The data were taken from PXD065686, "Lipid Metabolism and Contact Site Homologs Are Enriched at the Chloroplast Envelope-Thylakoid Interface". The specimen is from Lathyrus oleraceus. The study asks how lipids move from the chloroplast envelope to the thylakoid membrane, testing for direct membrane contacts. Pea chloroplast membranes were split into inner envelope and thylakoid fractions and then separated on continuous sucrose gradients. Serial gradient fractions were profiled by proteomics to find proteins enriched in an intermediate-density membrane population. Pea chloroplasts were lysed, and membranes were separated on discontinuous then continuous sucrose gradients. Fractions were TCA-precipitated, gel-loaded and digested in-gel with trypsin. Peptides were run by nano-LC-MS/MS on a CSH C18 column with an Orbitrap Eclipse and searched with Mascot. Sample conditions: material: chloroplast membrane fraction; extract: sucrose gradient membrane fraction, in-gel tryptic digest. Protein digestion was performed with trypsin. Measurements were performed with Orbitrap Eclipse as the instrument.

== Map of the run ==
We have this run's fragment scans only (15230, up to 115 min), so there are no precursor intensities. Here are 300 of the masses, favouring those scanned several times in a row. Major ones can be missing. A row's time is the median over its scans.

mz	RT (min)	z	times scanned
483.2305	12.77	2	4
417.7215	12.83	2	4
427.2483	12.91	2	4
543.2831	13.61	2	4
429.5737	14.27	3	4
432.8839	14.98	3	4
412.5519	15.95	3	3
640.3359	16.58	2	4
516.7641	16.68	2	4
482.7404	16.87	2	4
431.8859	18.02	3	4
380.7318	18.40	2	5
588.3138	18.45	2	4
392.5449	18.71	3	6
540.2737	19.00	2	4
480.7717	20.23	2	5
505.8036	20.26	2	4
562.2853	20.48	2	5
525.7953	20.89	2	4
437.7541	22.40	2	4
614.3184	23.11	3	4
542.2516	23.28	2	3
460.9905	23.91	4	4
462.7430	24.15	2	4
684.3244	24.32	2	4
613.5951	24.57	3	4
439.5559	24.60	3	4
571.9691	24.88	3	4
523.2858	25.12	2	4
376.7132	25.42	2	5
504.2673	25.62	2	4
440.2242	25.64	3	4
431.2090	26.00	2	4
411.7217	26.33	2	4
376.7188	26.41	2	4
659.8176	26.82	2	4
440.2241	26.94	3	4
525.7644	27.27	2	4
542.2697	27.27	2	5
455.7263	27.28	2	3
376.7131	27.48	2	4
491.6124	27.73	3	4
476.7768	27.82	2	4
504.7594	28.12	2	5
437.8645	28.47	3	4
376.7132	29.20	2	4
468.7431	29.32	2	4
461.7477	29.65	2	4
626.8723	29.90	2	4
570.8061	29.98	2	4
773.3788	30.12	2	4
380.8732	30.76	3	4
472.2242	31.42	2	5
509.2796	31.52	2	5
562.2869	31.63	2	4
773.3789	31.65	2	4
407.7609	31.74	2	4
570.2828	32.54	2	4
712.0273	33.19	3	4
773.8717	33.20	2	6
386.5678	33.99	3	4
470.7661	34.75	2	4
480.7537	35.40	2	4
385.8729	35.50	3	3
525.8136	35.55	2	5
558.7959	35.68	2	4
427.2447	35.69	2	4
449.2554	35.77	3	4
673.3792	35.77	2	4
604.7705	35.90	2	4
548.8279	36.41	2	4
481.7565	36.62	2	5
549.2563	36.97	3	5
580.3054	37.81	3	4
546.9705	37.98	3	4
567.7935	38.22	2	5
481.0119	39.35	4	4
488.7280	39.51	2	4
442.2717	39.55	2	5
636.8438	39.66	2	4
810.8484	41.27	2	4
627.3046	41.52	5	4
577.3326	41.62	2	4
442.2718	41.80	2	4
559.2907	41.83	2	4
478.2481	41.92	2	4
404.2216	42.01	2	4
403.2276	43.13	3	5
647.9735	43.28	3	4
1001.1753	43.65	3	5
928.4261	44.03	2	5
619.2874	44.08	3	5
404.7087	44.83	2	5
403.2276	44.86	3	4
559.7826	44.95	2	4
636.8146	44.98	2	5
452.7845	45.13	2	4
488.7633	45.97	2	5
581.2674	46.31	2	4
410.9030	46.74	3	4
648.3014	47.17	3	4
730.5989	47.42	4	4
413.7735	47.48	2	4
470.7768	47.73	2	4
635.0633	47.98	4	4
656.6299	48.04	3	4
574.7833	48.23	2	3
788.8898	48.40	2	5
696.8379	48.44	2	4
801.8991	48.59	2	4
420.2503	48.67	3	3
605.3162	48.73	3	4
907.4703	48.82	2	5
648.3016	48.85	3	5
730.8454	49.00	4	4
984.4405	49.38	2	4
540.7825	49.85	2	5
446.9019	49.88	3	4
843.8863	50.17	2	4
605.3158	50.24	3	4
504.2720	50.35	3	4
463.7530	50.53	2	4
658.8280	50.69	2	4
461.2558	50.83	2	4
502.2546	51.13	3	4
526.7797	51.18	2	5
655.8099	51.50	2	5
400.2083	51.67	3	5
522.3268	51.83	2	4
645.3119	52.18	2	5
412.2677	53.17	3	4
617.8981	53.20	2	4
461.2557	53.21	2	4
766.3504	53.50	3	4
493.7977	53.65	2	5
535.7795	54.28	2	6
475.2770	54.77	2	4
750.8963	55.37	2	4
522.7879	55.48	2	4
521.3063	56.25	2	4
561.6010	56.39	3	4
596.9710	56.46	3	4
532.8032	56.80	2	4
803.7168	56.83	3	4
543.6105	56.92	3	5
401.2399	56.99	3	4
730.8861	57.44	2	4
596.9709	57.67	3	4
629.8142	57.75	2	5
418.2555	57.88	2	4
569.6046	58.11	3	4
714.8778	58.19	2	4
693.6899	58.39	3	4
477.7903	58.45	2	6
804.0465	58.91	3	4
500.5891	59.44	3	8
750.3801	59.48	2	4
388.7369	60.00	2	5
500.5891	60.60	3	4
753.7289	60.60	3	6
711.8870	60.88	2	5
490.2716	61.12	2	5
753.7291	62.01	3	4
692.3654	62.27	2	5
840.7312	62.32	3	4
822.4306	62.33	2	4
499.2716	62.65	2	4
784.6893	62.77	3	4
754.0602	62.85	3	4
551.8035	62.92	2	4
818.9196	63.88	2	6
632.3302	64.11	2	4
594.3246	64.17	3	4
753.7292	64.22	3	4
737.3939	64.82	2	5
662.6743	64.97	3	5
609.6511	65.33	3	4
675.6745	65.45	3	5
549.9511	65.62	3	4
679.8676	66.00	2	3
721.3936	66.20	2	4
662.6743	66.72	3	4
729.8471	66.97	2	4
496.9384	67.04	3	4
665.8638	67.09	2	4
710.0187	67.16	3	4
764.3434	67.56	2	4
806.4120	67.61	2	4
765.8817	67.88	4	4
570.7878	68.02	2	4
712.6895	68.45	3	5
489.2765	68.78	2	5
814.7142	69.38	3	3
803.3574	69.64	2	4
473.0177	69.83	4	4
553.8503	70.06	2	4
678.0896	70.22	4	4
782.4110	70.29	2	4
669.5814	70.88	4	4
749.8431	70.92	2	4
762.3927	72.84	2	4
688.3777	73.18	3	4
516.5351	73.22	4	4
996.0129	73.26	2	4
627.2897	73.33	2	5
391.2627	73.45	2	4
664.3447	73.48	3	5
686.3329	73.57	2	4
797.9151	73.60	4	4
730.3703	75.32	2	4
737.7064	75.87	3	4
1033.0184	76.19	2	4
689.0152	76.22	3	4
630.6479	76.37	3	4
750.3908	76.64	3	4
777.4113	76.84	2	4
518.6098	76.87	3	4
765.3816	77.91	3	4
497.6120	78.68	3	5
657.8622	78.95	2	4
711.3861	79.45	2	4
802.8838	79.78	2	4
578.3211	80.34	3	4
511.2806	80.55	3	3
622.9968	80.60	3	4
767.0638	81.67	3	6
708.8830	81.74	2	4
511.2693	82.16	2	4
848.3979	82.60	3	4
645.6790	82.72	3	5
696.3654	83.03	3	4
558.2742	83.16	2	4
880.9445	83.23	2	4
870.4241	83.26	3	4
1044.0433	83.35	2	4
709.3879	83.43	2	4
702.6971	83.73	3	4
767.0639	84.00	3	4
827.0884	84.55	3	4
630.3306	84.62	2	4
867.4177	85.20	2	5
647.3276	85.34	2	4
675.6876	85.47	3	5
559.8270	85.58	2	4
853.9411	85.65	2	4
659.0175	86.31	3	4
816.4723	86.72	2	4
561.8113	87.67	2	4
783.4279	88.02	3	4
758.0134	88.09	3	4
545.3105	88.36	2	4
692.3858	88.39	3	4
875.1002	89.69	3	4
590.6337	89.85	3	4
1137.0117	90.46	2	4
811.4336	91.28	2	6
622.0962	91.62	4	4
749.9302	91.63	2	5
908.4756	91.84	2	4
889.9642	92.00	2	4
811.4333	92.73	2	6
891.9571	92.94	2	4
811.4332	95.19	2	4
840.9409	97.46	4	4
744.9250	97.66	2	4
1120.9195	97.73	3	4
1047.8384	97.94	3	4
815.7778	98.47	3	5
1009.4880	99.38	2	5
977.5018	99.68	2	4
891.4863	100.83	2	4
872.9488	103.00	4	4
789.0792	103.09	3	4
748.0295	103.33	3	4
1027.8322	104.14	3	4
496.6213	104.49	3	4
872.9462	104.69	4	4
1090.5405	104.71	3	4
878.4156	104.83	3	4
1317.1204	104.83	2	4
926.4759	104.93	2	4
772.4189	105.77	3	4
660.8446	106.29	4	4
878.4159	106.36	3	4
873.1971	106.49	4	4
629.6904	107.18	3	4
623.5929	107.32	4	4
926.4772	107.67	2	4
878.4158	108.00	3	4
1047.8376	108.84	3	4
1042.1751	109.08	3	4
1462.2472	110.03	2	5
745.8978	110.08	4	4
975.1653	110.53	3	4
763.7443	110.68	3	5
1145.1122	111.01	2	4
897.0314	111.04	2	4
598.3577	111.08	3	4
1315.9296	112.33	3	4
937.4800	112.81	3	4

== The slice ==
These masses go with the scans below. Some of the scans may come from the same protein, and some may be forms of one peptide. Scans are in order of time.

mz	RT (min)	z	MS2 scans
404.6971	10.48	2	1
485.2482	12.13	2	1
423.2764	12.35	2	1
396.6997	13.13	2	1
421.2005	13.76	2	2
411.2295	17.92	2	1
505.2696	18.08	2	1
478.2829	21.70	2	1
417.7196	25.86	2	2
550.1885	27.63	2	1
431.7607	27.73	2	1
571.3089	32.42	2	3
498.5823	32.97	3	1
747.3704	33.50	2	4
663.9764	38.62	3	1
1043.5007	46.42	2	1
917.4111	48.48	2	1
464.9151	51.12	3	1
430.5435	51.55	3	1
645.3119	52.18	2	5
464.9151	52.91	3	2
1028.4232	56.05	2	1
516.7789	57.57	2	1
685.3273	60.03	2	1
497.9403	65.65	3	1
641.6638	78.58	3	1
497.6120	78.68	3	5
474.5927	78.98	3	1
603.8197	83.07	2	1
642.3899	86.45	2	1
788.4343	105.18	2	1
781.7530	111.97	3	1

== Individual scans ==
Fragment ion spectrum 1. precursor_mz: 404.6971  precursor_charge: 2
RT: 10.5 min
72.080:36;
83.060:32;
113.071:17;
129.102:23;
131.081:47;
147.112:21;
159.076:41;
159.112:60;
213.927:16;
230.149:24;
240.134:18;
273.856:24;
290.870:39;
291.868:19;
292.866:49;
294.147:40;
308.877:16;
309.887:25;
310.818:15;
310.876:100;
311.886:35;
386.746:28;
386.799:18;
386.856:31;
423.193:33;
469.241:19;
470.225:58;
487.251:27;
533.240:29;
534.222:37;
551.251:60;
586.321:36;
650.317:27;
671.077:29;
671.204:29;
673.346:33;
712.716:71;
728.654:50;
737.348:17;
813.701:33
Annotation: 147.11 -> y1 +K | 294.15 -> y2 +M[Oxidation] | 423.19 -> y3 +E | 551.25 -> y4 +Q | 650.32 -> y5 +V | 737.35 -> y6 +S | 159.08 -> b2 +AS | 129.10 -> y1-18 | 487.25 -> y4-64 | 533.24 -> y4-18 | 534.22 -> y4-17 | 586.32 -> y5-64 | 673.35 -> y6-64 | 240.13 -> b3-18 | 131.08 -> a2 | 230.15 -> a3 | 72.08 -> V immonium
First choice: ASVQEM[Oxidation]K
ID confidence: almost certain, 99%
From: Thylakoid lumenal 29 kDa protein (KIW84_022219, A0A9D4YA34)

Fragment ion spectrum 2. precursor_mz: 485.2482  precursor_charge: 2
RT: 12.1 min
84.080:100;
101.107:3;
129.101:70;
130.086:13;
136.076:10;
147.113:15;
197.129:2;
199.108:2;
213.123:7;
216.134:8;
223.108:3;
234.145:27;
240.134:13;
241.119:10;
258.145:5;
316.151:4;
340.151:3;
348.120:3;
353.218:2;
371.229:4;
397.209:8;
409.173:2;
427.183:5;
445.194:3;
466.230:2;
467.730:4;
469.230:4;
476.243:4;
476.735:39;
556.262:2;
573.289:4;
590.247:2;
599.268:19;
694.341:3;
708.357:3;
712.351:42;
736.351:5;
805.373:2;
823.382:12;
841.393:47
Annotation: 147.11 -> y1 +K | 234.15 -> y2 +S | 397.21 -> y3 +Y | 599.27 -> y5 +DS | 712.35 -> y6 +I | 841.39 -> y7 +E | 258.15 -> b2 +KE | 371.23 -> b3 +I | 573.29 -> b5 +DS | 736.35 -> b6 +Y | 823.38 -> b7 +S | 129.10 -> y1-18 | 130.09 -> y1-17 | 216.13 -> y2-18 | 466.23 -> y4-18 | 694.34 -> y6-18 | 240.13 -> b2-18 | 241.12 -> b2-17 | 353.22 -> b3-18 | 469.23 -> b4-17 | 556.26 -> b5-17 | 805.37 -> b7-18 | 101.11 -> a1 | 708.36 -> a6 | 476.24 -> precursor-18^2 | 476.74 -> precursor-17^2 | 316.15 -> int IDS | 445.19 -> int EIDS | 84.08 -> K-17 immonium | 136.08 -> Y immonium
First choice: KEIDSYSK
ID confidence: almost certain, 99%
From: Thylakoid lumenal 29 kDa protein (KIW84_022219, A0A9D4YA34)

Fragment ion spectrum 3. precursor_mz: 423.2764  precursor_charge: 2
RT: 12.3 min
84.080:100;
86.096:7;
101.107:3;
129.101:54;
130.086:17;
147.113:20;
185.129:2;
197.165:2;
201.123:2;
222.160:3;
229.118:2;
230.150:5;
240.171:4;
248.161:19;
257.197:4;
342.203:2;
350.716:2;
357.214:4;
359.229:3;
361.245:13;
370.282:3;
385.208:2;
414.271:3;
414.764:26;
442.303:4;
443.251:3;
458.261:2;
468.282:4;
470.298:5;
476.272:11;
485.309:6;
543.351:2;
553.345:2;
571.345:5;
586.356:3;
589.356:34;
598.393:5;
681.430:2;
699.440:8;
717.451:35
Annotation: 147.11 -> y1 +K | 248.16 -> y2 +T | 361.25 -> y3 +I | 476.27 -> y4 +D | 589.36 -> y5 +I | 717.45 -> y6 +K | 359.23 -> y6^2 | 257.20 -> b2 +KK | 370.28 -> b3 +I | 485.31 -> b4 +D | 598.39 -> b5 +I | 699.44 -> b6 +T | 129.10 -> y1-18 | 130.09 -> y1-17 | 230.15 -> y2-18 | 458.26 -> y4-18 | 571.35 -> y5-18 | 350.72 -> y6-17^2 | 240.17 -> b2-17 | 468.28 -> b4-17 | 681.43 -> b6-18 | 101.11 -> a1 | 414.27 -> precursor-18^2 | 414.76 -> precursor-17^2 | 201.12 -> int ID-28 | 229.12 -> int ID | 342.20 -> int IDI | 357.21 -> int KID | 443.25 -> int IDIT | 470.30 -> int KIDI | 84.08 -> K-17 immonium | 86.10 -> L/I immonium
First choice: KKIDITK
ID confidence: almost certain, 99%
From: Thylakoid lumenal 29 kDa protein (KIW84_022219, A0A9D4YA34)

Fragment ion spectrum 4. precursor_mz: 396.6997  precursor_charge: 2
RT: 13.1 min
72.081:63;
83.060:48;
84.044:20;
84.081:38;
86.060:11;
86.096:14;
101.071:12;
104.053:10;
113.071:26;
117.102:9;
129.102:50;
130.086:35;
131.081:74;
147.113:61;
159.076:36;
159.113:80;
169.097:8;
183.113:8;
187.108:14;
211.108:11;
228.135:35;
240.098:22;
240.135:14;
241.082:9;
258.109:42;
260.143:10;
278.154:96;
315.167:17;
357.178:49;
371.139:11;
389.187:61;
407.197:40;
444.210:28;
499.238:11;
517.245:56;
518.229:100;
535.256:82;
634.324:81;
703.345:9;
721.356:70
Compared with scan 1, the neutral mass is about 15.99 Da lighter. Shared peaks include scan 1's b2 and y1. Moved by the same mass: that scan's y2 to 278.15, y3 to 407.20, y4 to 535.26, y5 to 634.32, y6 to 721.36.
Annotation: 147.11 -> y1 +K | 278.15 -> y2 +M | 407.20 -> y3 +E | 535.26 -> y4 +Q | 634.32 -> y5 +V | 721.36 -> y6 +S | 159.08 -> b2 +AS | 129.10 -> y1-18 | 130.09 -> y1-17 | 260.14 -> y2-18 | 389.19 -> y3-18 | 517.25 -> y4-18 | 518.23 -> y4-17 | 703.35 -> y6-18 | 240.14 -> b3-18 | 131.08 -> a2 | 159.11 -> int SV-28 | 169.10 -> int SV-18 | 187.11 -> int SV | 228.14 -> int VQ | 240.10 -> int QE-18 | 258.11 -> int QE | 315.17 -> int SVQ | 357.18 -> int VQE | 444.21 -> int SVQE | 72.08 -> V immonium | 84.04 -> E-18 immonium | 84.08 -> K-17 immonium | 101.07 -> Q immonium | 104.05 -> M immonium
First choice: ASVQEMK
ID confidence: almost certain, 99%
From: Thylakoid lumenal 29 kDa protein (KIW84_022219, A0A9D4YA34)

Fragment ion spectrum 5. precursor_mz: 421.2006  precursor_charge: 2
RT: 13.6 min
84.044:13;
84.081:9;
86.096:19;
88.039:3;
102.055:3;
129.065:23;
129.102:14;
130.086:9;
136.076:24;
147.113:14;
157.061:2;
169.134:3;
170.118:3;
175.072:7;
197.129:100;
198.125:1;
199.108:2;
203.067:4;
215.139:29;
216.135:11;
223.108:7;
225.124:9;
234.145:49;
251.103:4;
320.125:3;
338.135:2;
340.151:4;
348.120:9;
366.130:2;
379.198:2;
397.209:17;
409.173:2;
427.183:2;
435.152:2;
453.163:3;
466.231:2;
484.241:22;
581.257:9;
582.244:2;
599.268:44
Relative to scan 2, the neutral mass is about 128.10 Da lighter. Recurring here: scan 2's y1, y2, y3 and y5.
Annotation: 147.11 -> y1 +K | 234.15 -> y2 +S | 397.21 -> y3 +Y | 484.24 -> y4 +S | 599.27 -> y5 +D | 129.10 -> y1-18 | 130.09 -> y1-17 | 216.14 -> y2-18 | 379.20 -> y3-18 | 466.23 -> y4-18 | 581.26 -> y5-18 | 582.24 -> y5-17 | 225.12 -> b2-18 | 340.15 -> b3-18 | 427.18 -> b4-18 | 102.06 -> a1 | 215.14 -> a2 | 175.07 -> int DS-28 | 203.07 -> int DS | 223.11 -> int SY-28 | 251.10 -> int SY | 320.13 -> int SYS-18 | 338.14 -> int SYS | 348.12 -> int DSY-18 | 366.13 -> int DSY | 453.16 -> int DSYS | 84.04 -> E-18 immonium | 84.08 -> K-17 immonium | 86.10 -> L/I immonium | 88.04 -> D immonium | 136.08 -> Y immonium
First choice: EIDSYSK
ID confidence: almost certain, 99%
From: Thylakoid lumenal 29 kDa protein (KIW84_022219, A0A9D4YA34)

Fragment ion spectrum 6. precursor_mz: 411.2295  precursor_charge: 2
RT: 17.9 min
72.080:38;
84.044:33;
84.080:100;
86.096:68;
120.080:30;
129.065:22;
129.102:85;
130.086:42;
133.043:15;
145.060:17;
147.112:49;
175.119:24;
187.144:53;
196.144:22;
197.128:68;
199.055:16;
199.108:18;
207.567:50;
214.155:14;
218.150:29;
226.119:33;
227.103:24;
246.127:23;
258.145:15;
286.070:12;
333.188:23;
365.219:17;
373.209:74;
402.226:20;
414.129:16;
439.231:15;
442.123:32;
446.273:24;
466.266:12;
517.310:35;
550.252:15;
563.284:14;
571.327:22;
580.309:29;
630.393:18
Annotation: 147.11 -> y1 +K | 218.15 -> y2 +A | 365.22 -> y3 +F | 466.27 -> y4 +T | 580.31 -> y5 +N | 129.10 -> y1-18 | 130.09 -> y1-17 | 563.28 -> y5-17 | 439.23 -> b4-18 | 214.16 -> a2 | 402.23 -> precursor-18^2 | 84.04 -> Q-17 immonium | 84.08 -> K-17 immonium | 86.10 -> L/I immonium | 120.08 -> F immonium
First choice: QINTFAK
ID confidence: almost certain, 99%
From: dihydrolipoyllysine-residue succinyltransferase (KIW84_020321, A0A9D4Y522)

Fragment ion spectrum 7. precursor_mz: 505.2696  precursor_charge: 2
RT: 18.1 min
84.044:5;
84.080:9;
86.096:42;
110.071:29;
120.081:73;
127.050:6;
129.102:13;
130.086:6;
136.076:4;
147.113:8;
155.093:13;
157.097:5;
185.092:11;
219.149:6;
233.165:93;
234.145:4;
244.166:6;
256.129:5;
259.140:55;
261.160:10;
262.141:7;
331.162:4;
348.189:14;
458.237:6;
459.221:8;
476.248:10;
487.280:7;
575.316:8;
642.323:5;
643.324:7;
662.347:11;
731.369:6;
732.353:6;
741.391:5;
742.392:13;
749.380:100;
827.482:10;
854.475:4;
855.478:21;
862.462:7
Annotation: 147.11 -> y1 +K | 234.15 -> y2 +S | 476.25 -> y4 +QN | 575.32 -> y5 +V | 749.38 -> y7 +SS | 862.46 -> y8 +I | 261.16 -> b2 +FI | 348.19 -> b3 +S | 662.35 -> b6 +SVQ | 129.10 -> y1-18 | 130.09 -> y1-17 | 331.16 -> y3-17 | 458.24 -> y4-18 | 459.22 -> y4-17 | 731.37 -> y7-18 | 732.35 -> y7-17 | 233.17 -> a2 | 84.04 -> Q-17 immonium | 84.08 -> K-17 immonium | 86.10 -> L/I immonium | 120.08 -> F immonium
First choice: FISSVQNSK
ID confidence: almost certain, 99%
From: Protein TRIGALACTOSYLDIACYLGLYCEROL 4, chloroplastic (KIW84_014172, A0A9D5BMH1)

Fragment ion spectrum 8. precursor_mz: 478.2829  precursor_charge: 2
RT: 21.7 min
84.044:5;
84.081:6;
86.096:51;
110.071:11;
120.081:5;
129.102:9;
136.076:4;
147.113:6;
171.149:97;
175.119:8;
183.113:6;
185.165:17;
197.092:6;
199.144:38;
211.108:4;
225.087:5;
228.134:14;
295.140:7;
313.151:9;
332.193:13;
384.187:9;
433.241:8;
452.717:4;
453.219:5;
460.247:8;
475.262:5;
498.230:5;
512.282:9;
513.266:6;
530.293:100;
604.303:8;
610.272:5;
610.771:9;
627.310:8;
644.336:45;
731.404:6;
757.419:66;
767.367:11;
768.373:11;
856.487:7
Annotation: 147.11 -> y1 +K | 332.19 -> y3 +NA | 433.24 -> y4 +T | 530.29 -> y5 +P | 644.34 -> y6 +N | 757.42 -> y7 +I | 856.49 -> y8 +V | 199.14 -> b2 +VV | 129.10 -> y1-18 | 512.28 -> y5-18 | 513.27 -> y5-17 | 627.31 -> y6-17 | 171.15 -> a2 | 228.13 -> int IN | 295.14 -> int NPT-18 | 313.15 -> int NPT | 384.19 -> int PTNA | 84.08 -> K-17 immonium | 86.10 -> L/I immonium
First choice: VVINPTNAK
ID confidence: almost certain, 99%
From: Sister chromatid cohesion protein 1 (KIW84_050274, A0A9D4WI47)

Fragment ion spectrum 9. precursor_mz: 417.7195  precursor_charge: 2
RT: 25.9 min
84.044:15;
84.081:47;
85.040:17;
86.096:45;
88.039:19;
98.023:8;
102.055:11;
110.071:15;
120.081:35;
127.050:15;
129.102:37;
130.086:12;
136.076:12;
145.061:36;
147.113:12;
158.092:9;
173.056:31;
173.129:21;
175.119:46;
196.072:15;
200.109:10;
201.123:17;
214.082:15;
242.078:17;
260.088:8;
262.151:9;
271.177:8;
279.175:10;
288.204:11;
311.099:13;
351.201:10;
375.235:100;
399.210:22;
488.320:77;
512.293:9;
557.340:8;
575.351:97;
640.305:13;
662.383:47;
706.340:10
Annotation: 175.12 -> y1 +R | 288.20 -> y2 +I | 375.24 -> y3 +S | 488.32 -> y4 +L | 575.35 -> y5 +S | 662.38 -> y6 +S | 173.06 -> b2 +DG | 260.09 -> b3 +S | 158.09 -> y1-17 | 271.18 -> y2-17 | 557.34 -> y5-18 | 279.18 -> y5-18^2 | 351.20 -> y7-18^2 | 242.08 -> b3-18 | 88.04 -> a1 | 145.06 -> a2 | 173.13 -> int SL-28 | 201.12 -> int SL | 86.10 -> L/I immonium
First choice: DGSSLSIR
ID confidence: almost certain, 99%
From: DPH-type MB domain-containing protein (KIW84_074001, A0A9D4VSY7)

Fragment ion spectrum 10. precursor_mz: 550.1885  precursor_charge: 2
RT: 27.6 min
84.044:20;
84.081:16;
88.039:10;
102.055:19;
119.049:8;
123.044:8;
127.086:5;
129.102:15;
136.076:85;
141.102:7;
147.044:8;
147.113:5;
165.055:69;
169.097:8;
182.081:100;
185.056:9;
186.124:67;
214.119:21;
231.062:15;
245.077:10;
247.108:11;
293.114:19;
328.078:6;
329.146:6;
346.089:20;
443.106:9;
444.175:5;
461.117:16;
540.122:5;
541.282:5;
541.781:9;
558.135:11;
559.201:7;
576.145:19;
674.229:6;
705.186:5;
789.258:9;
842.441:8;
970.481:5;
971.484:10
Annotation: no assignments
First choice: none found

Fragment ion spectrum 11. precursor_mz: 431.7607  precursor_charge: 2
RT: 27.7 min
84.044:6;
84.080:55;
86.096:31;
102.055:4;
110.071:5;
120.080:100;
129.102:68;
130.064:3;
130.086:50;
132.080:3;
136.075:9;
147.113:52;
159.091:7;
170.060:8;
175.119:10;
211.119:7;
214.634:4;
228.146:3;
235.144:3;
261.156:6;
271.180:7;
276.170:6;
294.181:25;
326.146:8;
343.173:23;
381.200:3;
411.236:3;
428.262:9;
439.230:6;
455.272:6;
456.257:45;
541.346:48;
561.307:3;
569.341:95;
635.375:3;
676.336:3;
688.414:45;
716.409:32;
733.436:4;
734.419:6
Annotation: 147.11 -> y1 +K | 294.18 -> y2 +F | 635.38 -> y5 +DLL | 228.15 -> b2 +AR | 343.17 -> b3 +D | 456.26 -> b4 +L | 569.34 -> b5 +L | 716.41 -> b6 +F | 129.10 -> y1-18 | 130.09 -> y1-17 | 211.12 -> b2-17 | 326.15 -> b3-17 | 439.23 -> b4-17 | 276.17 -> b5-18^2 | 428.26 -> a4 | 541.35 -> a5 | 688.41 -> a6 | 84.08 -> K-17 immonium | 86.10 -> L/I immonium | 120.08 -> F immonium
First choice: ARDLLFK
ID confidence: almost certain, 99%
From: Mitochondrial porin (KIW84_011940, A0A9D5BGC6)

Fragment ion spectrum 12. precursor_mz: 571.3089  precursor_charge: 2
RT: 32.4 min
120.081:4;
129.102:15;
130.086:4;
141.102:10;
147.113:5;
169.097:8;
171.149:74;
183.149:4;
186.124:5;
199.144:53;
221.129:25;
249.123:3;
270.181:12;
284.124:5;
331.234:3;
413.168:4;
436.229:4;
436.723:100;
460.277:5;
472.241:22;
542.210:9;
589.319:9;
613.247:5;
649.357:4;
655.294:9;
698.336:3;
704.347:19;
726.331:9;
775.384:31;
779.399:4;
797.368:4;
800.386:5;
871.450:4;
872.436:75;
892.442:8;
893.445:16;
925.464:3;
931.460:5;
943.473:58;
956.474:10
Annotation: no assignments
First choice: unknown
A peptide near this m/z would explain some peaks: VVAPANEELAK [z=2] - 147.11 -> y1 | 199.14 -> b2 | 270.18 -> b3 | 331.23 -> y3 | 460.28 -> y4 | 589.32 -> y5 | 871.45 -> y8

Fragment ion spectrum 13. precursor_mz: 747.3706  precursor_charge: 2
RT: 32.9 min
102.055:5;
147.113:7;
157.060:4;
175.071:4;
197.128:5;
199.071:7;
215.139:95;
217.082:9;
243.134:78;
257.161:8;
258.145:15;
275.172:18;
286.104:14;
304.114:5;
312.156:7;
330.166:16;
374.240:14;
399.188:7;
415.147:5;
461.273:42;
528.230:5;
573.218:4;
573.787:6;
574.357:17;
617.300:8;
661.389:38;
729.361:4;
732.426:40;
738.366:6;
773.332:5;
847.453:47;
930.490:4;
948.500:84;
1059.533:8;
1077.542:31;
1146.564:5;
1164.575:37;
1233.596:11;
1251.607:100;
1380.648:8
Annotation: 147.11 -> y1 +K | 275.17 -> y2 +Q | 374.24 -> y3 +V | 461.27 -> y4 +S | 574.36 -> y5 +L | 661.39 -> y6 +S | 732.43 -> y7 +A | 847.45 -> y8 +D | 948.50 -> y9 +T | 1077.54 -> y10 +E | 1164.58 -> y11 +S | 1251.61 -> y12 +S | 1380.65 -> y13 +E | 243.13 -> b2 +LE | 330.17 -> b3 +S | 257.16 -> y2-18 | 258.15 -> y2-17 | 930.49 -> y9-18 | 1059.53 -> y10-18 | 1146.56 -> y11-18 | 573.79 -> y11-18^2 | 1233.60 -> y12-18 | 617.30 -> y12-18^2 | 312.16 -> b3-18 | 399.19 -> b4-18 | 528.23 -> b5-18 | 215.14 -> a2 | 738.37 -> precursor-18^2 | 157.06 -> int SS-18 | 175.07 -> int SS | 199.07 -> int ES-18 | 217.08 -> int ES | 286.10 -> int ESS-18 | 304.11 -> int ESS | 102.06 -> E immonium
First choice: LESSETDASLSVQK
ID confidence: almost certain, 99%
From: Uncharacterized protein (KIW84_056192, A0A9D4WYN2)

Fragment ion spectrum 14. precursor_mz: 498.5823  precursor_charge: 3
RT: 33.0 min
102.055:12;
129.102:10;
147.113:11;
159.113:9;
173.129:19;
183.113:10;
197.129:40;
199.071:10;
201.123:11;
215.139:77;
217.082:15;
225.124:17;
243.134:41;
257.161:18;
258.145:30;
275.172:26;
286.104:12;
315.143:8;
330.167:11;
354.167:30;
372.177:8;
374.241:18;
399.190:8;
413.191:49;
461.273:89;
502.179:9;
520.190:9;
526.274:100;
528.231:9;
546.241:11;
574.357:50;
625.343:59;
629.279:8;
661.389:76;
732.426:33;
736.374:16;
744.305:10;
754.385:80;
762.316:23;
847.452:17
The same neutral mass as scan 13, at another charge and at about the same time. The peaks in common include scan 13's y1, y2, y3, y4, y5, y6, y7 and y8.
Annotation: 147.11 -> y1 +K | 275.17 -> y2 +Q | 374.24 -> y3 +V | 461.27 -> y4 +S | 574.36 -> y5 +L | 661.39 -> y6 +S | 732.43 -> y7 +A | 847.45 -> y8 +D | 243.13 -> b2 +LE | 330.17 -> b3 +S | 546.24 -> b5 +SE | 762.32 -> b7 +TD | 129.10 -> y1-18 | 257.16 -> y2-18 | 258.15 -> y2-17 | 225.12 -> b2-18 | 399.19 -> b4-18 | 528.23 -> b5-18 | 629.28 -> b6-18 | 744.31 -> b7-18 | 215.14 -> a2 | 173.13 -> int SL-28 | 183.11 -> int SL-18 | 199.07 -> int ES-18 | 201.12 -> int SL | 217.08 -> int ES | 102.06 -> E immonium
First choice: LESSETDASLSVQK
ID confidence: almost certain, 99%
From: Uncharacterized protein (KIW84_056192, A0A9D4WYN2)

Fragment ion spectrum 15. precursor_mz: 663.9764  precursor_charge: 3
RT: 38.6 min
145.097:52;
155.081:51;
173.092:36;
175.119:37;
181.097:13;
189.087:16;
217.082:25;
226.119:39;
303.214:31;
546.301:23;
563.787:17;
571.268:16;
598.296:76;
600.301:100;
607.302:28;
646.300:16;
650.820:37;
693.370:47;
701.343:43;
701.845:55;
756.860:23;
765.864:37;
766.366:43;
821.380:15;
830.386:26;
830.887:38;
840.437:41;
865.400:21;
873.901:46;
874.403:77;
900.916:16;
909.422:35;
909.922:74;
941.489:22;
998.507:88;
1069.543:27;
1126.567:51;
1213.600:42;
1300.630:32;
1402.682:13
Annotation: 175.12 -> y1 +R | 303.21 -> y2 +K | 546.30 -> y4 +NE | 693.37 -> y5 +F | 840.44 -> y6 +F | 941.49 -> y7 +T | 998.51 -> y8 +G | 1069.54 -> y9 +A | 1126.57 -> y10 +G | 563.79 -> y10^2 | 1213.60 -> y11 +S | 607.30 -> y11^2 | 1300.63 -> y12 +S | 650.82 -> y12^2 | 701.34 -> y13^2 +T | 765.86 -> y14^2 +E | 830.39 -> y15^2 +E | 873.90 -> y16^2 +S | 909.42 -> y17^2 +A | 173.09 -> b2 +AT | 598.30 -> y11-18^2 | 756.86 -> y14-18^2 | 821.38 -> y15-18^2 | 155.08 -> b2-18 | 226.12 -> b3-18 | 145.10 -> a2 | 189.09 -> int TS | 217.08 -> int SE | 701.85 -> y13^2 M+1 | 766.37 -> y14^2 M+1 | 830.89 -> y15^2 M+1 | 874.40 -> y16^2 M+1 | 909.92 -> y17^2 M+1
First choice: ATASEETSSGAGTFFNEKR
ID confidence: almost certain, 99%
From: Cyanobacterial aminoacyl-tRNA synthetase CAAD domain-containing protein (KIW84_023003, A0A9D4YDW2)

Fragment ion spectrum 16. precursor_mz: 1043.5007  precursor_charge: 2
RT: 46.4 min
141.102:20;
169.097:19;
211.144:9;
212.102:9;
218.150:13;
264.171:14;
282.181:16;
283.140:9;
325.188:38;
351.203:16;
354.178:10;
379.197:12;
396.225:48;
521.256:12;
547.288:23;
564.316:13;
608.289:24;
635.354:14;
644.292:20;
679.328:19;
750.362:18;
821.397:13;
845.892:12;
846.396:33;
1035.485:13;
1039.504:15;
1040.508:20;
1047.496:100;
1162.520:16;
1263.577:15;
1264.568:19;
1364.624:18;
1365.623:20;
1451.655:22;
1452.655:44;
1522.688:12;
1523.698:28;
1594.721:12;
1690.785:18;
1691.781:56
Annotation: 218.15 -> y2 +AK | 521.26 -> y5 +STD | 608.29 -> y6 +S | 679.33 -> y7 +A | 750.36 -> y8 +A | 821.40 -> y9 +A | 1047.50 -> y11 +PE | 1162.52 -> y12 +D | 1263.58 -> y13 +T | 1364.62 -> y14 +T | 1451.66 -> y15 +S | 1522.69 -> y16 +A | 1690.79 -> y18 +PA | 845.89 -> y18^2 | 169.10 -> b2 +AP | 282.18 -> b3 +L | 396.23 -> b4 +N | 564.32 -> b6 +PA | 635.35 -> b7 +A | 1039.50 -> b11 | 264.17 -> b3-18 | 379.20 -> b4-17 | 547.29 -> b6-17 | 141.10 -> a2 | 211.14 -> int PL | 212.10 -> int NP | 283.14 -> int NPA | 325.19 -> int PLN | 354.18 -> int NPAA | 1365.62 -> y14 M+1
First choice: APLNPAASTTDPEAAASSTDAK
ID confidence: almost certain, 99%
From: Uncharacterized protein (KIW84_015098, A0A9D5H0A1)

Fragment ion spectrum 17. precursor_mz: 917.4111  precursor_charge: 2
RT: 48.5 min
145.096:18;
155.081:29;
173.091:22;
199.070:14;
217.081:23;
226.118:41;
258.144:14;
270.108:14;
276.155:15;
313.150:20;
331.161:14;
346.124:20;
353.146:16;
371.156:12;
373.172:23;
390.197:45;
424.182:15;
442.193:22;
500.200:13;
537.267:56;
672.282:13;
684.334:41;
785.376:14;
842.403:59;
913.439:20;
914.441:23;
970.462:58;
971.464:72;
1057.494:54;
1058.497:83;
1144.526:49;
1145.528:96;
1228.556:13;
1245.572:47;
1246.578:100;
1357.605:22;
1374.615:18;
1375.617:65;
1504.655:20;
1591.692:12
Against scan 15, the neutral mass is about 156.10 Da lighter. Recurring here: that scan's b2. Shifted by that mass: scan 15's y4 to 390.20 (y3 here), y5 to 537.27 (y4 here), y6 to 684.33 (y5 here), y7 to 785.38 (y6 here), y8 to 842.40 (y7 here).
Annotation: 276.16 -> y2 +EK | 390.20 -> y3 +N | 537.27 -> y4 +F | 684.33 -> y5 +F | 785.38 -> y6 +T | 842.40 -> y7 +G | 913.44 -> y8 +A | 970.46 -> y9 +G | 1057.49 -> y10 +S | 1144.53 -> y11 +S | 1245.57 -> y12 +T | 1374.62 -> y13 +E | 173.09 -> b2 +AT | 331.16 -> b4 +AS | 258.14 -> y2-18 | 373.17 -> y3-17 | 1228.56 -> y12-17 | 155.08 -> b2-18 | 226.12 -> b3-18 | 313.15 -> b4-18 | 442.19 -> b5-18 | 672.28 -> b7-18 | 145.10 -> a2 | 199.07 -> int SE-18 | 217.08 -> int SE | 346.12 -> int SEE
First choice: ATASEETSSGAGTFFNEK
ID confidence: almost certain, 99%
From: Cyanobacterial aminoacyl-tRNA synthetase CAAD domain-containing protein (KIW84_023003, A0A9D4YDW2)

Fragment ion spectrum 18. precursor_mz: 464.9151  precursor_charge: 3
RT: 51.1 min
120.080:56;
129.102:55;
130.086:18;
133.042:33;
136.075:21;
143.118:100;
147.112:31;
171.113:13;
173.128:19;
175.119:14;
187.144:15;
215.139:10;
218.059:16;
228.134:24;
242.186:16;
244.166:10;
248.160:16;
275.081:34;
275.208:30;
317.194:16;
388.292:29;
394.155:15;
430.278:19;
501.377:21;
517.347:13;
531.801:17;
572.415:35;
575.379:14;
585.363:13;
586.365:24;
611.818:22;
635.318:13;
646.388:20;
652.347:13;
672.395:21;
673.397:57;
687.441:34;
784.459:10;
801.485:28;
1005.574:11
Annotation: 147.11 -> y1 +K | 275.21 -> y2 +K | 388.29 -> y3 +L | 501.38 -> y4 +I | 572.42 -> y5 +A | 687.44 -> y6 +N[Deamidated] | 801.49 -> y7 +N | 1005.57 -> y9 +GF | 531.80 -> y10^2 +G | 611.82 -> y11^2 +C[Carbamidomethyl] | 171.11 -> b2 +GL | 129.10 -> y1-18 | 130.09 -> y1-17 | 784.46 -> y7-17 | 143.12 -> a2 | 218.06 -> int C[Carbamidomethyl]G | 242.19 -> int LK | 275.08 -> int C[Carbamidomethyl]GG | 120.08 -> F immonium | 133.04 -> C(cam) immonium
First choice: GLC[Carbamidomethyl]GGFNN[Deamidated]AILKK
ID confidence: almost certain, 98%
From: ATP synthase gamma chain, chloroplastic (ATPC, P28552)

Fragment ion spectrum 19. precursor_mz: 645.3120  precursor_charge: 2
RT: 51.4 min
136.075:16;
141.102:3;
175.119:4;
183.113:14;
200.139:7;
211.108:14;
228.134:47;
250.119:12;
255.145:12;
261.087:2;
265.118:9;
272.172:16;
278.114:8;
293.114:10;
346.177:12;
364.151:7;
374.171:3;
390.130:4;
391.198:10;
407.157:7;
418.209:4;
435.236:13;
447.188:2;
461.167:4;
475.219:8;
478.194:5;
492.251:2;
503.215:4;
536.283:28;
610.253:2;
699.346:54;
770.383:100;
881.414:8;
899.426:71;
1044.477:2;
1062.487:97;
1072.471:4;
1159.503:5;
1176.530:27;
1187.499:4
Annotation: 175.12 -> y1 +R | 272.17 -> y2 +P | 435.24 -> y3 +Y | 536.28 -> y4 +T | 699.35 -> y5 +Y | 770.38 -> y6 +A | 899.43 -> y7 +E | 1062.49 -> y8 +Y | 1176.53 -> y9 +N | 228.13 -> b2 +IN | 391.20 -> b3 +Y | 255.15 -> y2-17 | 418.21 -> y3-17 | 881.41 -> y7-18 | 1044.48 -> y8-18 | 1159.50 -> y9-17 | 211.11 -> b2-17 | 374.17 -> b3-17 | 503.22 -> b4-17 | 200.14 -> a2 | 250.12 -> int NY-28 | 265.12 -> int YT | 278.11 -> int NY | 293.11 -> int YE | 364.15 -> int YEA | 407.16 -> int NYE | 478.19 -> int NYEA | 136.08 -> Y immonium
First choice: INYEAYTYPR
ID confidence: more likely than not, 80%
Not ruled out: LNYEAYTYPR - less likely, 15%
The sequence fits with Ile and with Leu.
From: Thylakoid lumenal 29 kDa protein (KIW84_022219, A0A9D4YA34)

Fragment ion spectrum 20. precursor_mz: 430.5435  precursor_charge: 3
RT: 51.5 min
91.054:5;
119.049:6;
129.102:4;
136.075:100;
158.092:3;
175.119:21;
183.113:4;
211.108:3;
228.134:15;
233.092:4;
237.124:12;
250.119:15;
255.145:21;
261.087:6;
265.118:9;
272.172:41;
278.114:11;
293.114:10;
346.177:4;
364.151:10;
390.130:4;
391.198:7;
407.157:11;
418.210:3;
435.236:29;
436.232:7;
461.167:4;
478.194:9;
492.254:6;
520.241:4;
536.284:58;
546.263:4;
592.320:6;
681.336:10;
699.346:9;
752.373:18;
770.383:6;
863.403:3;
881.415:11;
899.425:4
Annotation: 175.12 -> y1 +R | 272.17 -> y2 +P | 435.24 -> y3 +Y | 536.28 -> y4 +T | 699.35 -> y5 +Y | 770.38 -> y6 +A | 899.43 -> y7 +E | 228.13 -> b2 +IN | 391.20 -> b3 +Y | 520.24 -> b4 +E | 158.09 -> y1-17 | 255.15 -> y2-17 | 418.21 -> y3-17 | 681.34 -> y5-18 | 752.37 -> y6-18 | 881.42 -> y7-18 | 211.11 -> b2-17 | 237.12 -> int YT-28 | 250.12 -> int NY-28 | 265.12 -> int YT | 278.11 -> int NY | 293.11 -> int YE | 364.15 -> int YEA | 407.16 -> int NYE | 478.19 -> int NYEA | 136.08 -> Y immonium
First choice: INYEAYTYPR
ID confidence: more likely than not, 80%
Not ruled out: LNYEAYTYPR - less likely, 15%
The sequence fits with Ile and with Leu.
From: Thylakoid lumenal 29 kDa protein (KIW84_022219, A0A9D4YA34)

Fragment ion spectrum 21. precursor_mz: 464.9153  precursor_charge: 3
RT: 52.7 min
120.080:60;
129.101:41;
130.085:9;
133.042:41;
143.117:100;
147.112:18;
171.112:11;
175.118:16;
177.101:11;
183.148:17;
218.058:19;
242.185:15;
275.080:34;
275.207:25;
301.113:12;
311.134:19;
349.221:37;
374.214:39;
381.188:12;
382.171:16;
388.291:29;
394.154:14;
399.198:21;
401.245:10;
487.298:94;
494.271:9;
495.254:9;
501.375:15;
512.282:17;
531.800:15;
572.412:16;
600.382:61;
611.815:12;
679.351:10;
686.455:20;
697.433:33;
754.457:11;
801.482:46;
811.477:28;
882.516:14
Same precursor as scan 18, but 2 min later. A modification may sit on another residue here, which would move the fragments between the two sites. Recurring here: scan 18's y1, y2, y3, y4, y5, y7, y10^2 and y11^2.
Annotation: 147.11 -> y1 +K | 275.21 -> y2 +K | 388.29 -> y3 +L | 501.38 -> y4 +I | 572.41 -> y5 +A | 686.46 -> y6 +N | 801.48 -> y7 +N[Deamidated] | 401.25 -> y7^2 | 531.80 -> y10^2 +GGF | 611.82 -> y11^2 +C[Carbamidomethyl] | 171.11 -> b2 +GL | 129.10 -> y1-18 | 130.09 -> y1-17 | 143.12 -> a2 | 275.08 -> int C[Carbamidomethyl]GG | 301.11 -> int N[Deamidated]NA | 120.08 -> F immonium | 133.04 -> C(cam) immonium
First choice: GLC[Carbamidomethyl]GGFN[Deamidated]NAILKK
ID confidence: highly likely, 95%
From: ATP synthase gamma chain, chloroplastic (ATPC, P28552)

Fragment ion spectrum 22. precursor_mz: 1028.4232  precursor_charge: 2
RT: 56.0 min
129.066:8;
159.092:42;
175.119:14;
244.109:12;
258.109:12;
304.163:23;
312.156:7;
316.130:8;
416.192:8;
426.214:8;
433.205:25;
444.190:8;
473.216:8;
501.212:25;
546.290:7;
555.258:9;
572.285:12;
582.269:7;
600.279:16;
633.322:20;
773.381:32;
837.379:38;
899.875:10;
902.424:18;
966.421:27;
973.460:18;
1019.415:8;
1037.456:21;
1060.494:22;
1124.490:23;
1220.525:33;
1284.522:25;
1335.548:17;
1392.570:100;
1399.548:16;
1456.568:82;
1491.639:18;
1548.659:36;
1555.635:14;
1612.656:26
Annotation: 175.12 -> y1 +R | 304.16 -> y2 +E | 433.21 -> y3 +E | 546.29 -> y4 +I | 633.32 -> y5 +S | 837.38 -> y7 +GM[Oxidation] | 966.42 -> y8 +E | 1037.46 -> y9 +A | 1124.49 -> y10 +S | 1284.52 -> y11 +C[Carbamidomethyl] | 1399.55 -> y12 +D | 1456.57 -> y13 +G | 1555.64 -> y14 +V | 1612.66 -> y15 +G | 899.88 -> y16^2 +W | 129.07 -> b2 +GA | 258.11 -> b3 +E | 444.19 -> b4 +W | 501.21 -> b5 +G | 600.28 -> b6 +V | 773.38 -> y7-64 | 902.42 -> y8-64 | 973.46 -> y9-64 | 1060.49 -> y10-64 | 1220.53 -> y11-64 | 1335.55 -> y12-64 | 1392.57 -> y13-64 | 1491.64 -> y14-64 | 1548.66 -> y15-64 | 582.27 -> b6-18 | 416.19 -> a4 | 473.22 -> a5 | 572.29 -> a6 | 1019.42 -> precursor-18^2 | 244.11 -> int WG | 316.13 -> int EW | 159.09 -> W immonium
First choice: GAEWGVGDC[Carbamidomethyl]SAEGM[Oxidation]SIEER
ID confidence: almost certain, 99%
From: Uncharacterized protein (KIW84_023750, A0A9D5B6W1)

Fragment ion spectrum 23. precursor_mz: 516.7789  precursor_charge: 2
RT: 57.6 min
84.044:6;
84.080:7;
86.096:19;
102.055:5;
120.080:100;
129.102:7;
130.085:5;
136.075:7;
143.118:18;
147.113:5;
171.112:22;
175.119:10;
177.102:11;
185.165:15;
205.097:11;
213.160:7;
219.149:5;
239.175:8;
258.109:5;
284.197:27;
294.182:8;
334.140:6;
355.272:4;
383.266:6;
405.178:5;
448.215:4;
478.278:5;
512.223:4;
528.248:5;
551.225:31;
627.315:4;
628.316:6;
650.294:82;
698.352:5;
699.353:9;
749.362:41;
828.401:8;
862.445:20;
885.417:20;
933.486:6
Annotation: 175.12 -> y1 +R | 448.22 -> y4 +TGD | 551.23 -> y5 +C | 650.29 -> y6 +V | 749.36 -> y7 +V | 862.45 -> y8 +L | 933.49 -> y9 +A | 171.11 -> b2 +VA | 284.20 -> b3 +L | 383.27 -> b4 +V | 143.12 -> a2 | 355.27 -> a4 | 185.17 -> int LV-28 | 213.16 -> int LV | 86.10 -> L/I immonium
First choice: VALVVCTGDR
ID confidence: almost certain, 99%
From: ATP synthase gamma chain, chloroplastic (ATPC, P28552)

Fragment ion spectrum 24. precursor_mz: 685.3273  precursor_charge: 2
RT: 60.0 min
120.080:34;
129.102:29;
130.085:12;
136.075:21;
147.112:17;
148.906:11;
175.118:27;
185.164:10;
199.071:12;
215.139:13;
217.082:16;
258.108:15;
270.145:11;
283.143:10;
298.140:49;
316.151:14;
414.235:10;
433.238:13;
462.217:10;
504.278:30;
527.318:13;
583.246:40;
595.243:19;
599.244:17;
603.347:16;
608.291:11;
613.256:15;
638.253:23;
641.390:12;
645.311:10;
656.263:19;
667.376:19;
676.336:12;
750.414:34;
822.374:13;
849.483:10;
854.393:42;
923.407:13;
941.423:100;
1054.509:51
Annotation: no assignments
First choice: no peptide assigned

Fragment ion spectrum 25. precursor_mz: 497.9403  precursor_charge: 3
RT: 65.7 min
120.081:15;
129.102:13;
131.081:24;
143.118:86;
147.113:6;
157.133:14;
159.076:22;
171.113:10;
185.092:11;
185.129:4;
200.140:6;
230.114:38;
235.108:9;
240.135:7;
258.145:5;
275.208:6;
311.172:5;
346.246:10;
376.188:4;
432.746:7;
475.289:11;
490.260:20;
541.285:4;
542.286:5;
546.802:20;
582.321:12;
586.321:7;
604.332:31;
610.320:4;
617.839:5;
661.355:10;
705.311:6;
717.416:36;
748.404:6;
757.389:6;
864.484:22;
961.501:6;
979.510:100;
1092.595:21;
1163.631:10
Annotation: 147.11 -> y1 +K | 275.21 -> y2 +K | 346.25 -> y3 +A | 475.29 -> y4 +E | 604.33 -> y5 +E | 717.42 -> y6 +I | 864.48 -> y7 +F | 432.75 -> y7^2 | 979.51 -> y8 +N[Deamidated] | 490.26 -> y8^2 | 1092.60 -> y9 +L | 546.80 -> y9^2 | 1163.63 -> y10 +A | 582.32 -> y10^2 | 617.84 -> y11^2 +A | 661.36 -> y12^2 +S | 171.11 -> b2 +GL | 258.15 -> b3 +S | 129.10 -> y1-18 | 586.32 -> y5-18 | 961.50 -> y8-18 | 240.14 -> b3-18 | 311.17 -> b4-18 | 610.32 -> b7-18 | 757.39 -> b8-18 | 143.12 -> a2 | 131.08 -> int SA-28 | 157.13 -> int AL-28 | 159.08 -> int SA | 185.13 -> int AL | 200.14 -> int AK | 230.11 -> int SAA | 376.19 -> int LN[Deamidated]F | 120.08 -> F immonium
First choice: GLSAALN[Deamidated]FIEEAKK
ID confidence: almost certain, 99%
From: Thylakoid lumenal 29 kDa protein (KIW84_022219, A0A9D4YA34)

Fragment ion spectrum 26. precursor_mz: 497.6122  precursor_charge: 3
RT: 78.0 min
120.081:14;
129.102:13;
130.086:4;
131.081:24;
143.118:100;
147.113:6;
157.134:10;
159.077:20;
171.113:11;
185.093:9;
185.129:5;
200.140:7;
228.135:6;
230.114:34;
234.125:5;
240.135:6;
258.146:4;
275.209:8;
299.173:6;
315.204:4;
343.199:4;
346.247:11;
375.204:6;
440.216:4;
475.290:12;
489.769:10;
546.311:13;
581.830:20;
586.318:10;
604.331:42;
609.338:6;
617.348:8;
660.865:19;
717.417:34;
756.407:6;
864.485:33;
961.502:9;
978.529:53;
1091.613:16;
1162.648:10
Compared with scan 25, this peptide measures about 0.98 Da lighter. The peaks in common include that scan's b3, y1, y2, y3, y4, y5, y6 and y7. Shifted by that mass, divided by the ion's charge: that scan's y8 to 978.53, y8^2 to 489.77, y9 to 1091.61, y9^2 to 546.31, y10 to 1162.65.
Annotation: 147.11 -> y1 +K | 275.21 -> y2 +K | 346.25 -> y3 +A | 475.29 -> y4 +E | 604.33 -> y5 +E | 717.42 -> y6 +I | 864.49 -> y7 +F | 978.53 -> y8 +N | 489.77 -> y8^2 | 1091.61 -> y9 +L | 546.31 -> y9^2 | 1162.65 -> y10 +A | 581.83 -> y10^2 | 617.35 -> y11^2 +A | 660.87 -> y12^2 +S | 171.11 -> b2 +GL | 258.15 -> b3 +S | 129.10 -> y1-18 | 130.09 -> y1-17 | 586.32 -> y5-18 | 961.50 -> y8-17 | 240.14 -> b3-18 | 609.34 -> b7-18 | 756.41 -> b8-18 | 143.12 -> a2 | 131.08 -> int SA-28 | 157.13 -> int AL-28 | 159.08 -> int SA | 185.13 -> int AL | 200.14 -> int AK | 228.14 -> int LN | 230.11 -> int SAA | 299.17 -> int ALN | 343.20 -> int LSAA | 375.20 -> int LNF | 120.08 -> F immonium
First choice: GLSAALNFIEEAKK
ID confidence: almost certain, 99%
From: Thylakoid lumenal 29 kDa protein (KIW84_022219, A0A9D4YA34)

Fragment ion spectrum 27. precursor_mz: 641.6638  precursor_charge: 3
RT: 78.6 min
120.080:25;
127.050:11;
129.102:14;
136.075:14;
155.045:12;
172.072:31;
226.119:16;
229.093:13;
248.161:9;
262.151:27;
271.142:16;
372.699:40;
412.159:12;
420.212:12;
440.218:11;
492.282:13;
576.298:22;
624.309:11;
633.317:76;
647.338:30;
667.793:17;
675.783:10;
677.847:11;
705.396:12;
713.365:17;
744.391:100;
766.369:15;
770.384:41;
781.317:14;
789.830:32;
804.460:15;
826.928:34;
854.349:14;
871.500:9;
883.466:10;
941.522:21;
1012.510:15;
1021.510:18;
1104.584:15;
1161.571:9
Annotation: 248.16 -> y2 +TK | 492.28 -> y4 +PF | 705.40 -> y6 +VN | 804.46 -> y7 +V | 941.52 -> y8 +H | 1104.58 -> y9 +Y | 677.85 -> y11^2 +SY | 713.37 -> y12^2 +A | 770.38 -> y13^2 +N | 826.93 -> y14^2 +L | 172.07 -> b2 +GN | 271.14 -> b3 +V | 129.10 -> y1-18 | 155.05 -> b2-17 | 120.08 -> F immonium | 136.08 -> Y immonium
First choice: GNVLNASYYHVVNPFTK
ID confidence: almost certain, 99%
From: Mitochondrial porin (KIW84_011940, A0A9D5BGC6)

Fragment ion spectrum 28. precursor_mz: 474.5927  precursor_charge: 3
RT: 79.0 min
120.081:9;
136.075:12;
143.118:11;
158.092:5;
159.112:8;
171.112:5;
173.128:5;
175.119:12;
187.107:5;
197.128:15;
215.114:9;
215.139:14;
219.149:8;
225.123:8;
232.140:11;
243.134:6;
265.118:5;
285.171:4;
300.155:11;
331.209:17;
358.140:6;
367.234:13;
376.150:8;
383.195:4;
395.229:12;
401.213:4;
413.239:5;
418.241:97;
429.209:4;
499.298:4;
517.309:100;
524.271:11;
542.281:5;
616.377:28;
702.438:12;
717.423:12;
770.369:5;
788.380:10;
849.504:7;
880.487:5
Annotation: 175.12 -> y1 +R | 232.14 -> y2 +G | 331.21 -> y3 +V | 418.24 -> y4 +S | 517.31 -> y5 +V | 616.38 -> y6 +V | 717.42 -> y7 +T | 880.49 -> y8 +Y | 243.13 -> b2 +EL | 300.16 -> b3 +G | 413.24 -> b4 +L | 542.28 -> b5 +E | 158.09 -> y1-17 | 215.11 -> y2-17 | 401.21 -> y4-17 | 499.30 -> y5-18 | 225.12 -> b2-18 | 395.23 -> b4-18 | 524.27 -> b5-18 | 788.38 -> b7-18 | 215.14 -> a2 | 143.12 -> int LG-28 | 159.11 -> int VS-28 | 171.11 -> int LG | 187.11 -> int VS | 265.12 -> int YT | 136.08 -> Y immonium
First choice: ELGLEYTVVSVGR
ID confidence: almost certain, 99%
From: ATP synthase gamma chain, chloroplastic (ATPC, P28552)

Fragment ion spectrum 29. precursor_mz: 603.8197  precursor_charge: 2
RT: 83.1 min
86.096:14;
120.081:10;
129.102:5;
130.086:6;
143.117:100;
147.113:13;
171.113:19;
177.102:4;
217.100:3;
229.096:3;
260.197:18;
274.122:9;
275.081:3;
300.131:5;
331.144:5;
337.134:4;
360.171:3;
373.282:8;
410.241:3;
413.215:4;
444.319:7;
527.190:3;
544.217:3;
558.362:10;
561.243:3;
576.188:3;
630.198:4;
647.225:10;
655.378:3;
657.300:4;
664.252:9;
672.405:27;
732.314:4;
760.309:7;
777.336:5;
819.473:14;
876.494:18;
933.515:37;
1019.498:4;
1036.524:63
Relative to scan 18, this peptide measures about 186.10 Da lighter. Recurring here: scan 18's b2 and y1. Moved by the same mass: scan 18's y9 to 819.47 (y7 here).
Annotation: 147.11 -> y1 +K | 260.20 -> y2 +L | 373.28 -> y3 +I | 444.32 -> y4 +A | 558.36 -> y5 +N | 672.41 -> y6 +N | 819.47 -> y7 +F | 410.24 -> y7^2 | 876.49 -> y8 +G | 933.52 -> y9 +G | 1036.52 -> y10 +C | 171.11 -> b2 +GL | 274.12 -> b3 +C | 331.14 -> b4 +G | 129.10 -> y1-18 | 130.09 -> y1-17 | 655.38 -> y6-17 | 1019.50 -> y10-17 | 143.12 -> a2 | 217.10 -> int LC | 300.13 -> int NNA | 413.22 -> int NNAI | 86.10 -> L/I immonium | 120.08 -> F immonium
First choice: GLCGGFNNAILK
ID confidence: almost certain, 99%
From: ATP synthase gamma chain, chloroplastic (ATPC, P28552)

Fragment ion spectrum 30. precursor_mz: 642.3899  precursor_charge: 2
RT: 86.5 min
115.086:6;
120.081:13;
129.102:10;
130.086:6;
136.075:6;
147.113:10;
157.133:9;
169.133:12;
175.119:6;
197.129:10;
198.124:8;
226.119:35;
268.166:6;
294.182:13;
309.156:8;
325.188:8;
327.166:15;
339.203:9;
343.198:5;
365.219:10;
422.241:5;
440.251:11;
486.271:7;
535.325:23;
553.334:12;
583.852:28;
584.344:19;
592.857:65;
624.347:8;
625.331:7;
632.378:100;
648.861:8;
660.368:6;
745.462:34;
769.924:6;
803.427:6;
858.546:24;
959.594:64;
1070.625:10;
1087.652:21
Annotation: 147.11 -> y1 +K | 294.18 -> y2 +F | 365.22 -> y3 +A | 535.33 -> y5 +GL | 632.38 -> y6 +P | 745.46 -> y7 +L | 858.55 -> y8 +L | 959.59 -> y9 +T | 1087.65 -> y10 +Q | 592.86 -> y11^2 +P | 197.13 -> b2 +VP | 325.19 -> b3 +Q | 129.10 -> y1-18 | 130.09 -> y1-17 | 1070.63 -> y10-17 | 583.85 -> y11-18^2 | 584.34 -> y11-17^2 | 169.13 -> a2 | 198.12 -> int PQ-28 | 226.12 -> int PQ | 268.17 -> int LPG | 309.16 -> int PQT-18 | 327.17 -> int PQT | 339.20 -> int PGLA | 343.20 -> int QTL | 440.25 -> int PQTL | 486.27 -> int PGLAF | 553.33 -> int PQTLL | 120.08 -> F immonium
First choice: VPQTLLPGLAFK
ID confidence: almost certain, 99%
From: Protein TRIGALACTOSYLDIACYLGLYCEROL 4, chloroplastic (KIW84_014172, A0A9D5BMH1)

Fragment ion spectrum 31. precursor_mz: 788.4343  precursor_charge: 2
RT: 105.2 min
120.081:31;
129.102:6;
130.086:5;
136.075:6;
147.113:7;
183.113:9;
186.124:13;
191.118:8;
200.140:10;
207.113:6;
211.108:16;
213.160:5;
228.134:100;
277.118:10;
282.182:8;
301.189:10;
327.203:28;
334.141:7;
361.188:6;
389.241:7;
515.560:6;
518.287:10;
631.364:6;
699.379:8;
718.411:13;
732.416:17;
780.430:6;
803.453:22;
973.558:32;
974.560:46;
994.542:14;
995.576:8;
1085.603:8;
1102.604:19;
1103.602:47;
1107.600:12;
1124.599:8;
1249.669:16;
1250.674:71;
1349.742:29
Annotation: 147.11 -> y1 +K | 389.24 -> y3 +LE | 518.29 -> y4 +E | 631.36 -> y5 +L | 732.42 -> y6 +T | 803.45 -> y7 +A | 973.56 -> y9 +GL | 1102.60 -> y10 +E | 1249.67 -> y11 +F | 228.13 -> b2 +IN | 327.20 -> b3 +V | 129.10 -> y1-18 | 130.09 -> y1-17 | 211.11 -> b2-17 | 200.14 -> a2 | 277.12 -> int FE | 334.14 -> int FEG | 361.19 -> int NVF | 120.08 -> F immonium
First choice: INVFEGLATLELEK
ID confidence: almost certain, 99%
From: HMA domain-containing protein (KIW84_012045, A0A9D5BGP6)

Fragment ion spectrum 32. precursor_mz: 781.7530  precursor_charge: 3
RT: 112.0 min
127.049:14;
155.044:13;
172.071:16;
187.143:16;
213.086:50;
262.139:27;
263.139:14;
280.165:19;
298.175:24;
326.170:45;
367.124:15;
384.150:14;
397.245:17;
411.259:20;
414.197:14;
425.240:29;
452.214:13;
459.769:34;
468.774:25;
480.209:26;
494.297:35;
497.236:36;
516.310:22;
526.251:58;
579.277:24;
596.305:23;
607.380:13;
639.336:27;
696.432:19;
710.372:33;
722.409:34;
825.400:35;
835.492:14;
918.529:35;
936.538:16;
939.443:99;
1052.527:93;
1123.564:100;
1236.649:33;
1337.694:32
Annotation: 262.14 -> y2 +DK | 526.25 -> y4 +TY | 639.34 -> y5 +L | 710.37 -> y6 +A | 825.40 -> y7 +D | 939.44 -> y8 +N | 1052.53 -> y9 +I | 1123.56 -> y10 +A | 1236.65 -> y11 +L | 1337.69 -> y12 +T | 172.07 -> b2 +GN | 384.15 -> b4 +PD | 497.24 -> b5 +I | 596.31 -> b6 +V | 155.04 -> b2-17 | 367.12 -> b4-17 | 480.21 -> b5-17 | 579.28 -> b6-17 | 213.09 -> int PD | 280.17 -> int PSL-18 | 298.18 -> int PSL | 326.17 -> int PDI | 397.25 -> int IVPS | 411.26 -> int PSLL | 414.20 -> int AIND | 425.24 -> int PDIV
First choice: GNPDIVPSLLTLAINDALTYDK
ID confidence: almost certain, 99%
From: Thylakoid lumenal 29 kDa protein (KIW84_022219, A0A9D4YA34)

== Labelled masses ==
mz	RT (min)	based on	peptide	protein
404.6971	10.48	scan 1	ASVQEM[Oxidation]K	Thylakoid lumenal 29 kDa protein (A0A9D4YA34)
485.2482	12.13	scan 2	KEIDSYSK	Thylakoid lumenal 29 kDa protein (A0A9D4YA34)
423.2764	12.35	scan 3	KKIDITK	Thylakoid lumenal 29 kDa protein (A0A9D4YA34)
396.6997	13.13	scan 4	ASVQEMK	Thylakoid lumenal 29 kDa protein (A0A9D4YA34)
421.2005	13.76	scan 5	EIDSYSK	Thylakoid lumenal 29 kDa protein (A0A9D4YA34)
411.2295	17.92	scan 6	QINTFAK	dihydrolipoyllysine-residue succinyltransferase (A0A9D4Y522)
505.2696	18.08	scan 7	FISSVQNSK	Protein TRIGALACTOSYLDIACYLGLYCEROL 4, chloroplastic (A0A9D5BMH1)
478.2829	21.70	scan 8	VVINPTNAK	Sister chromatid cohesion protein 1 (A0A9D4WI47)
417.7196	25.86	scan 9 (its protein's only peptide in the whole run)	DGSSLSIR	DPH-type MB domain-containing protein (A0A9D4VSY7) (rests on one peptide)
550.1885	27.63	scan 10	unassigned	-
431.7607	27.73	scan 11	ARDLLFK	Mitochondrial porin (A0A9D5BGC6)
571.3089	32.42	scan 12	unassigned	-
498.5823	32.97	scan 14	LESSETDASLSVQK	Uncharacterized protein (A0A9D4WYN2)
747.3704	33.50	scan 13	LESSETDASLSVQK	Uncharacterized protein (A0A9D4WYN2)
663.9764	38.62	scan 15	ATASEETSSGAGTFFNEKR	Cyanobacterial aminoacyl-tRNA synthetase CAAD domain-containing protein (A0A9D4YDW2)
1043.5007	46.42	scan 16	APLNPAASTTDPEAAASSTDAK	Uncharacterized protein (A0A9D5H0A1)
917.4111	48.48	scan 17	ATASEETSSGAGTFFNEK	Cyanobacterial aminoacyl-tRNA synthetase CAAD domain-containing protein (A0A9D4YDW2)
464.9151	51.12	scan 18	GLC[Carbamidomethyl]GGFNN[Deamidated]AILKK	ATPC
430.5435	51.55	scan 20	INYEAYTYPR (I or L uncertain)	Thylakoid lumenal 29 kDa protein (A0A9D4YA34)
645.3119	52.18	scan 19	INYEAYTYPR (I or L uncertain)	Thylakoid lumenal 29 kDa protein (A0A9D4YA34)
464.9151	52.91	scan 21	GLC[Carbamidomethyl]GGFN[Deamidated]NAILKK	ATPC
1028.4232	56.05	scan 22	GAEWGVGDC[Carbamidomethyl]SAEGM[Oxidation]SIEER	Uncharacterized protein (A0A9D5B6W1)
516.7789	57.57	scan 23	VALVVCTGDR	ATPC
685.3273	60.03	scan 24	unassigned	-
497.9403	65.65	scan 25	GLSAALN[Deamidated]FIEEAKK	Thylakoid lumenal 29 kDa protein (A0A9D4YA34)
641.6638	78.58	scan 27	GNVLNASYYHVVNPFTK	Mitochondrial porin (A0A9D5BGC6)
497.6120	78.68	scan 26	GLSAALNFIEEAKK	Thylakoid lumenal 29 kDa protein (A0A9D4YA34)
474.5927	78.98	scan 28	ELGLEYTVVSVGR	ATPC
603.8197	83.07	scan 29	GLCGGFNNAILK	ATPC
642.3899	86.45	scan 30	VPQTLLPGLAFK	Protein TRIGALACTOSYLDIACYLGLYCEROL 4, chloroplastic (A0A9D5BMH1)
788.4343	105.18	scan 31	INVFEGLATLELEK	HMA domain-containing protein (A0A9D5BGP6)
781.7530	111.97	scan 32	GNPDIVPSLLTLAINDALTYDK	Thylakoid lumenal 29 kDa protein (A0A9D4YA34)

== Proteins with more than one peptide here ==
- Scans 1, 2, 3, 4, 5, 19, 20, 25, 26 and 32: 7 peptides of Thylakoid lumenal 29 kDa protein (KIW84_022219, A0A9D4YA34). These scans cover residues 112-133, 157-177, 254-260 and 334-350 of its 353 residues.
- Scans 7 and 30: 2 peptides of Protein TRIGALACTOSYLDIACYLGLYCEROL 4, chloroplastic (KIW84_014172, A0A9D5BMH1). These scans cover residues 100-108 and 343-354 of its 572 residues.
- Scans 11 and 27: 2 peptides of Mitochondrial porin (KIW84_011940, A0A9D5BGC6). These scans cover residues 15-21 and 179-195 of its 276 residues.
- Scans 15 and 17: 2 peptides of Cyanobacterial aminoacyl-tRNA synthetase CAAD domain-containing protein (KIW84_023003, A0A9D4YDW2). These scans cover residues 137-155 of its 280 residues.
- Scans 18, 21, 23, 28 and 29: 4 peptides of ATP synthase gamma chain, chloroplastic (ATPC, P28552). These scans cover residues 128-150 and 160-172 of its 376 residues.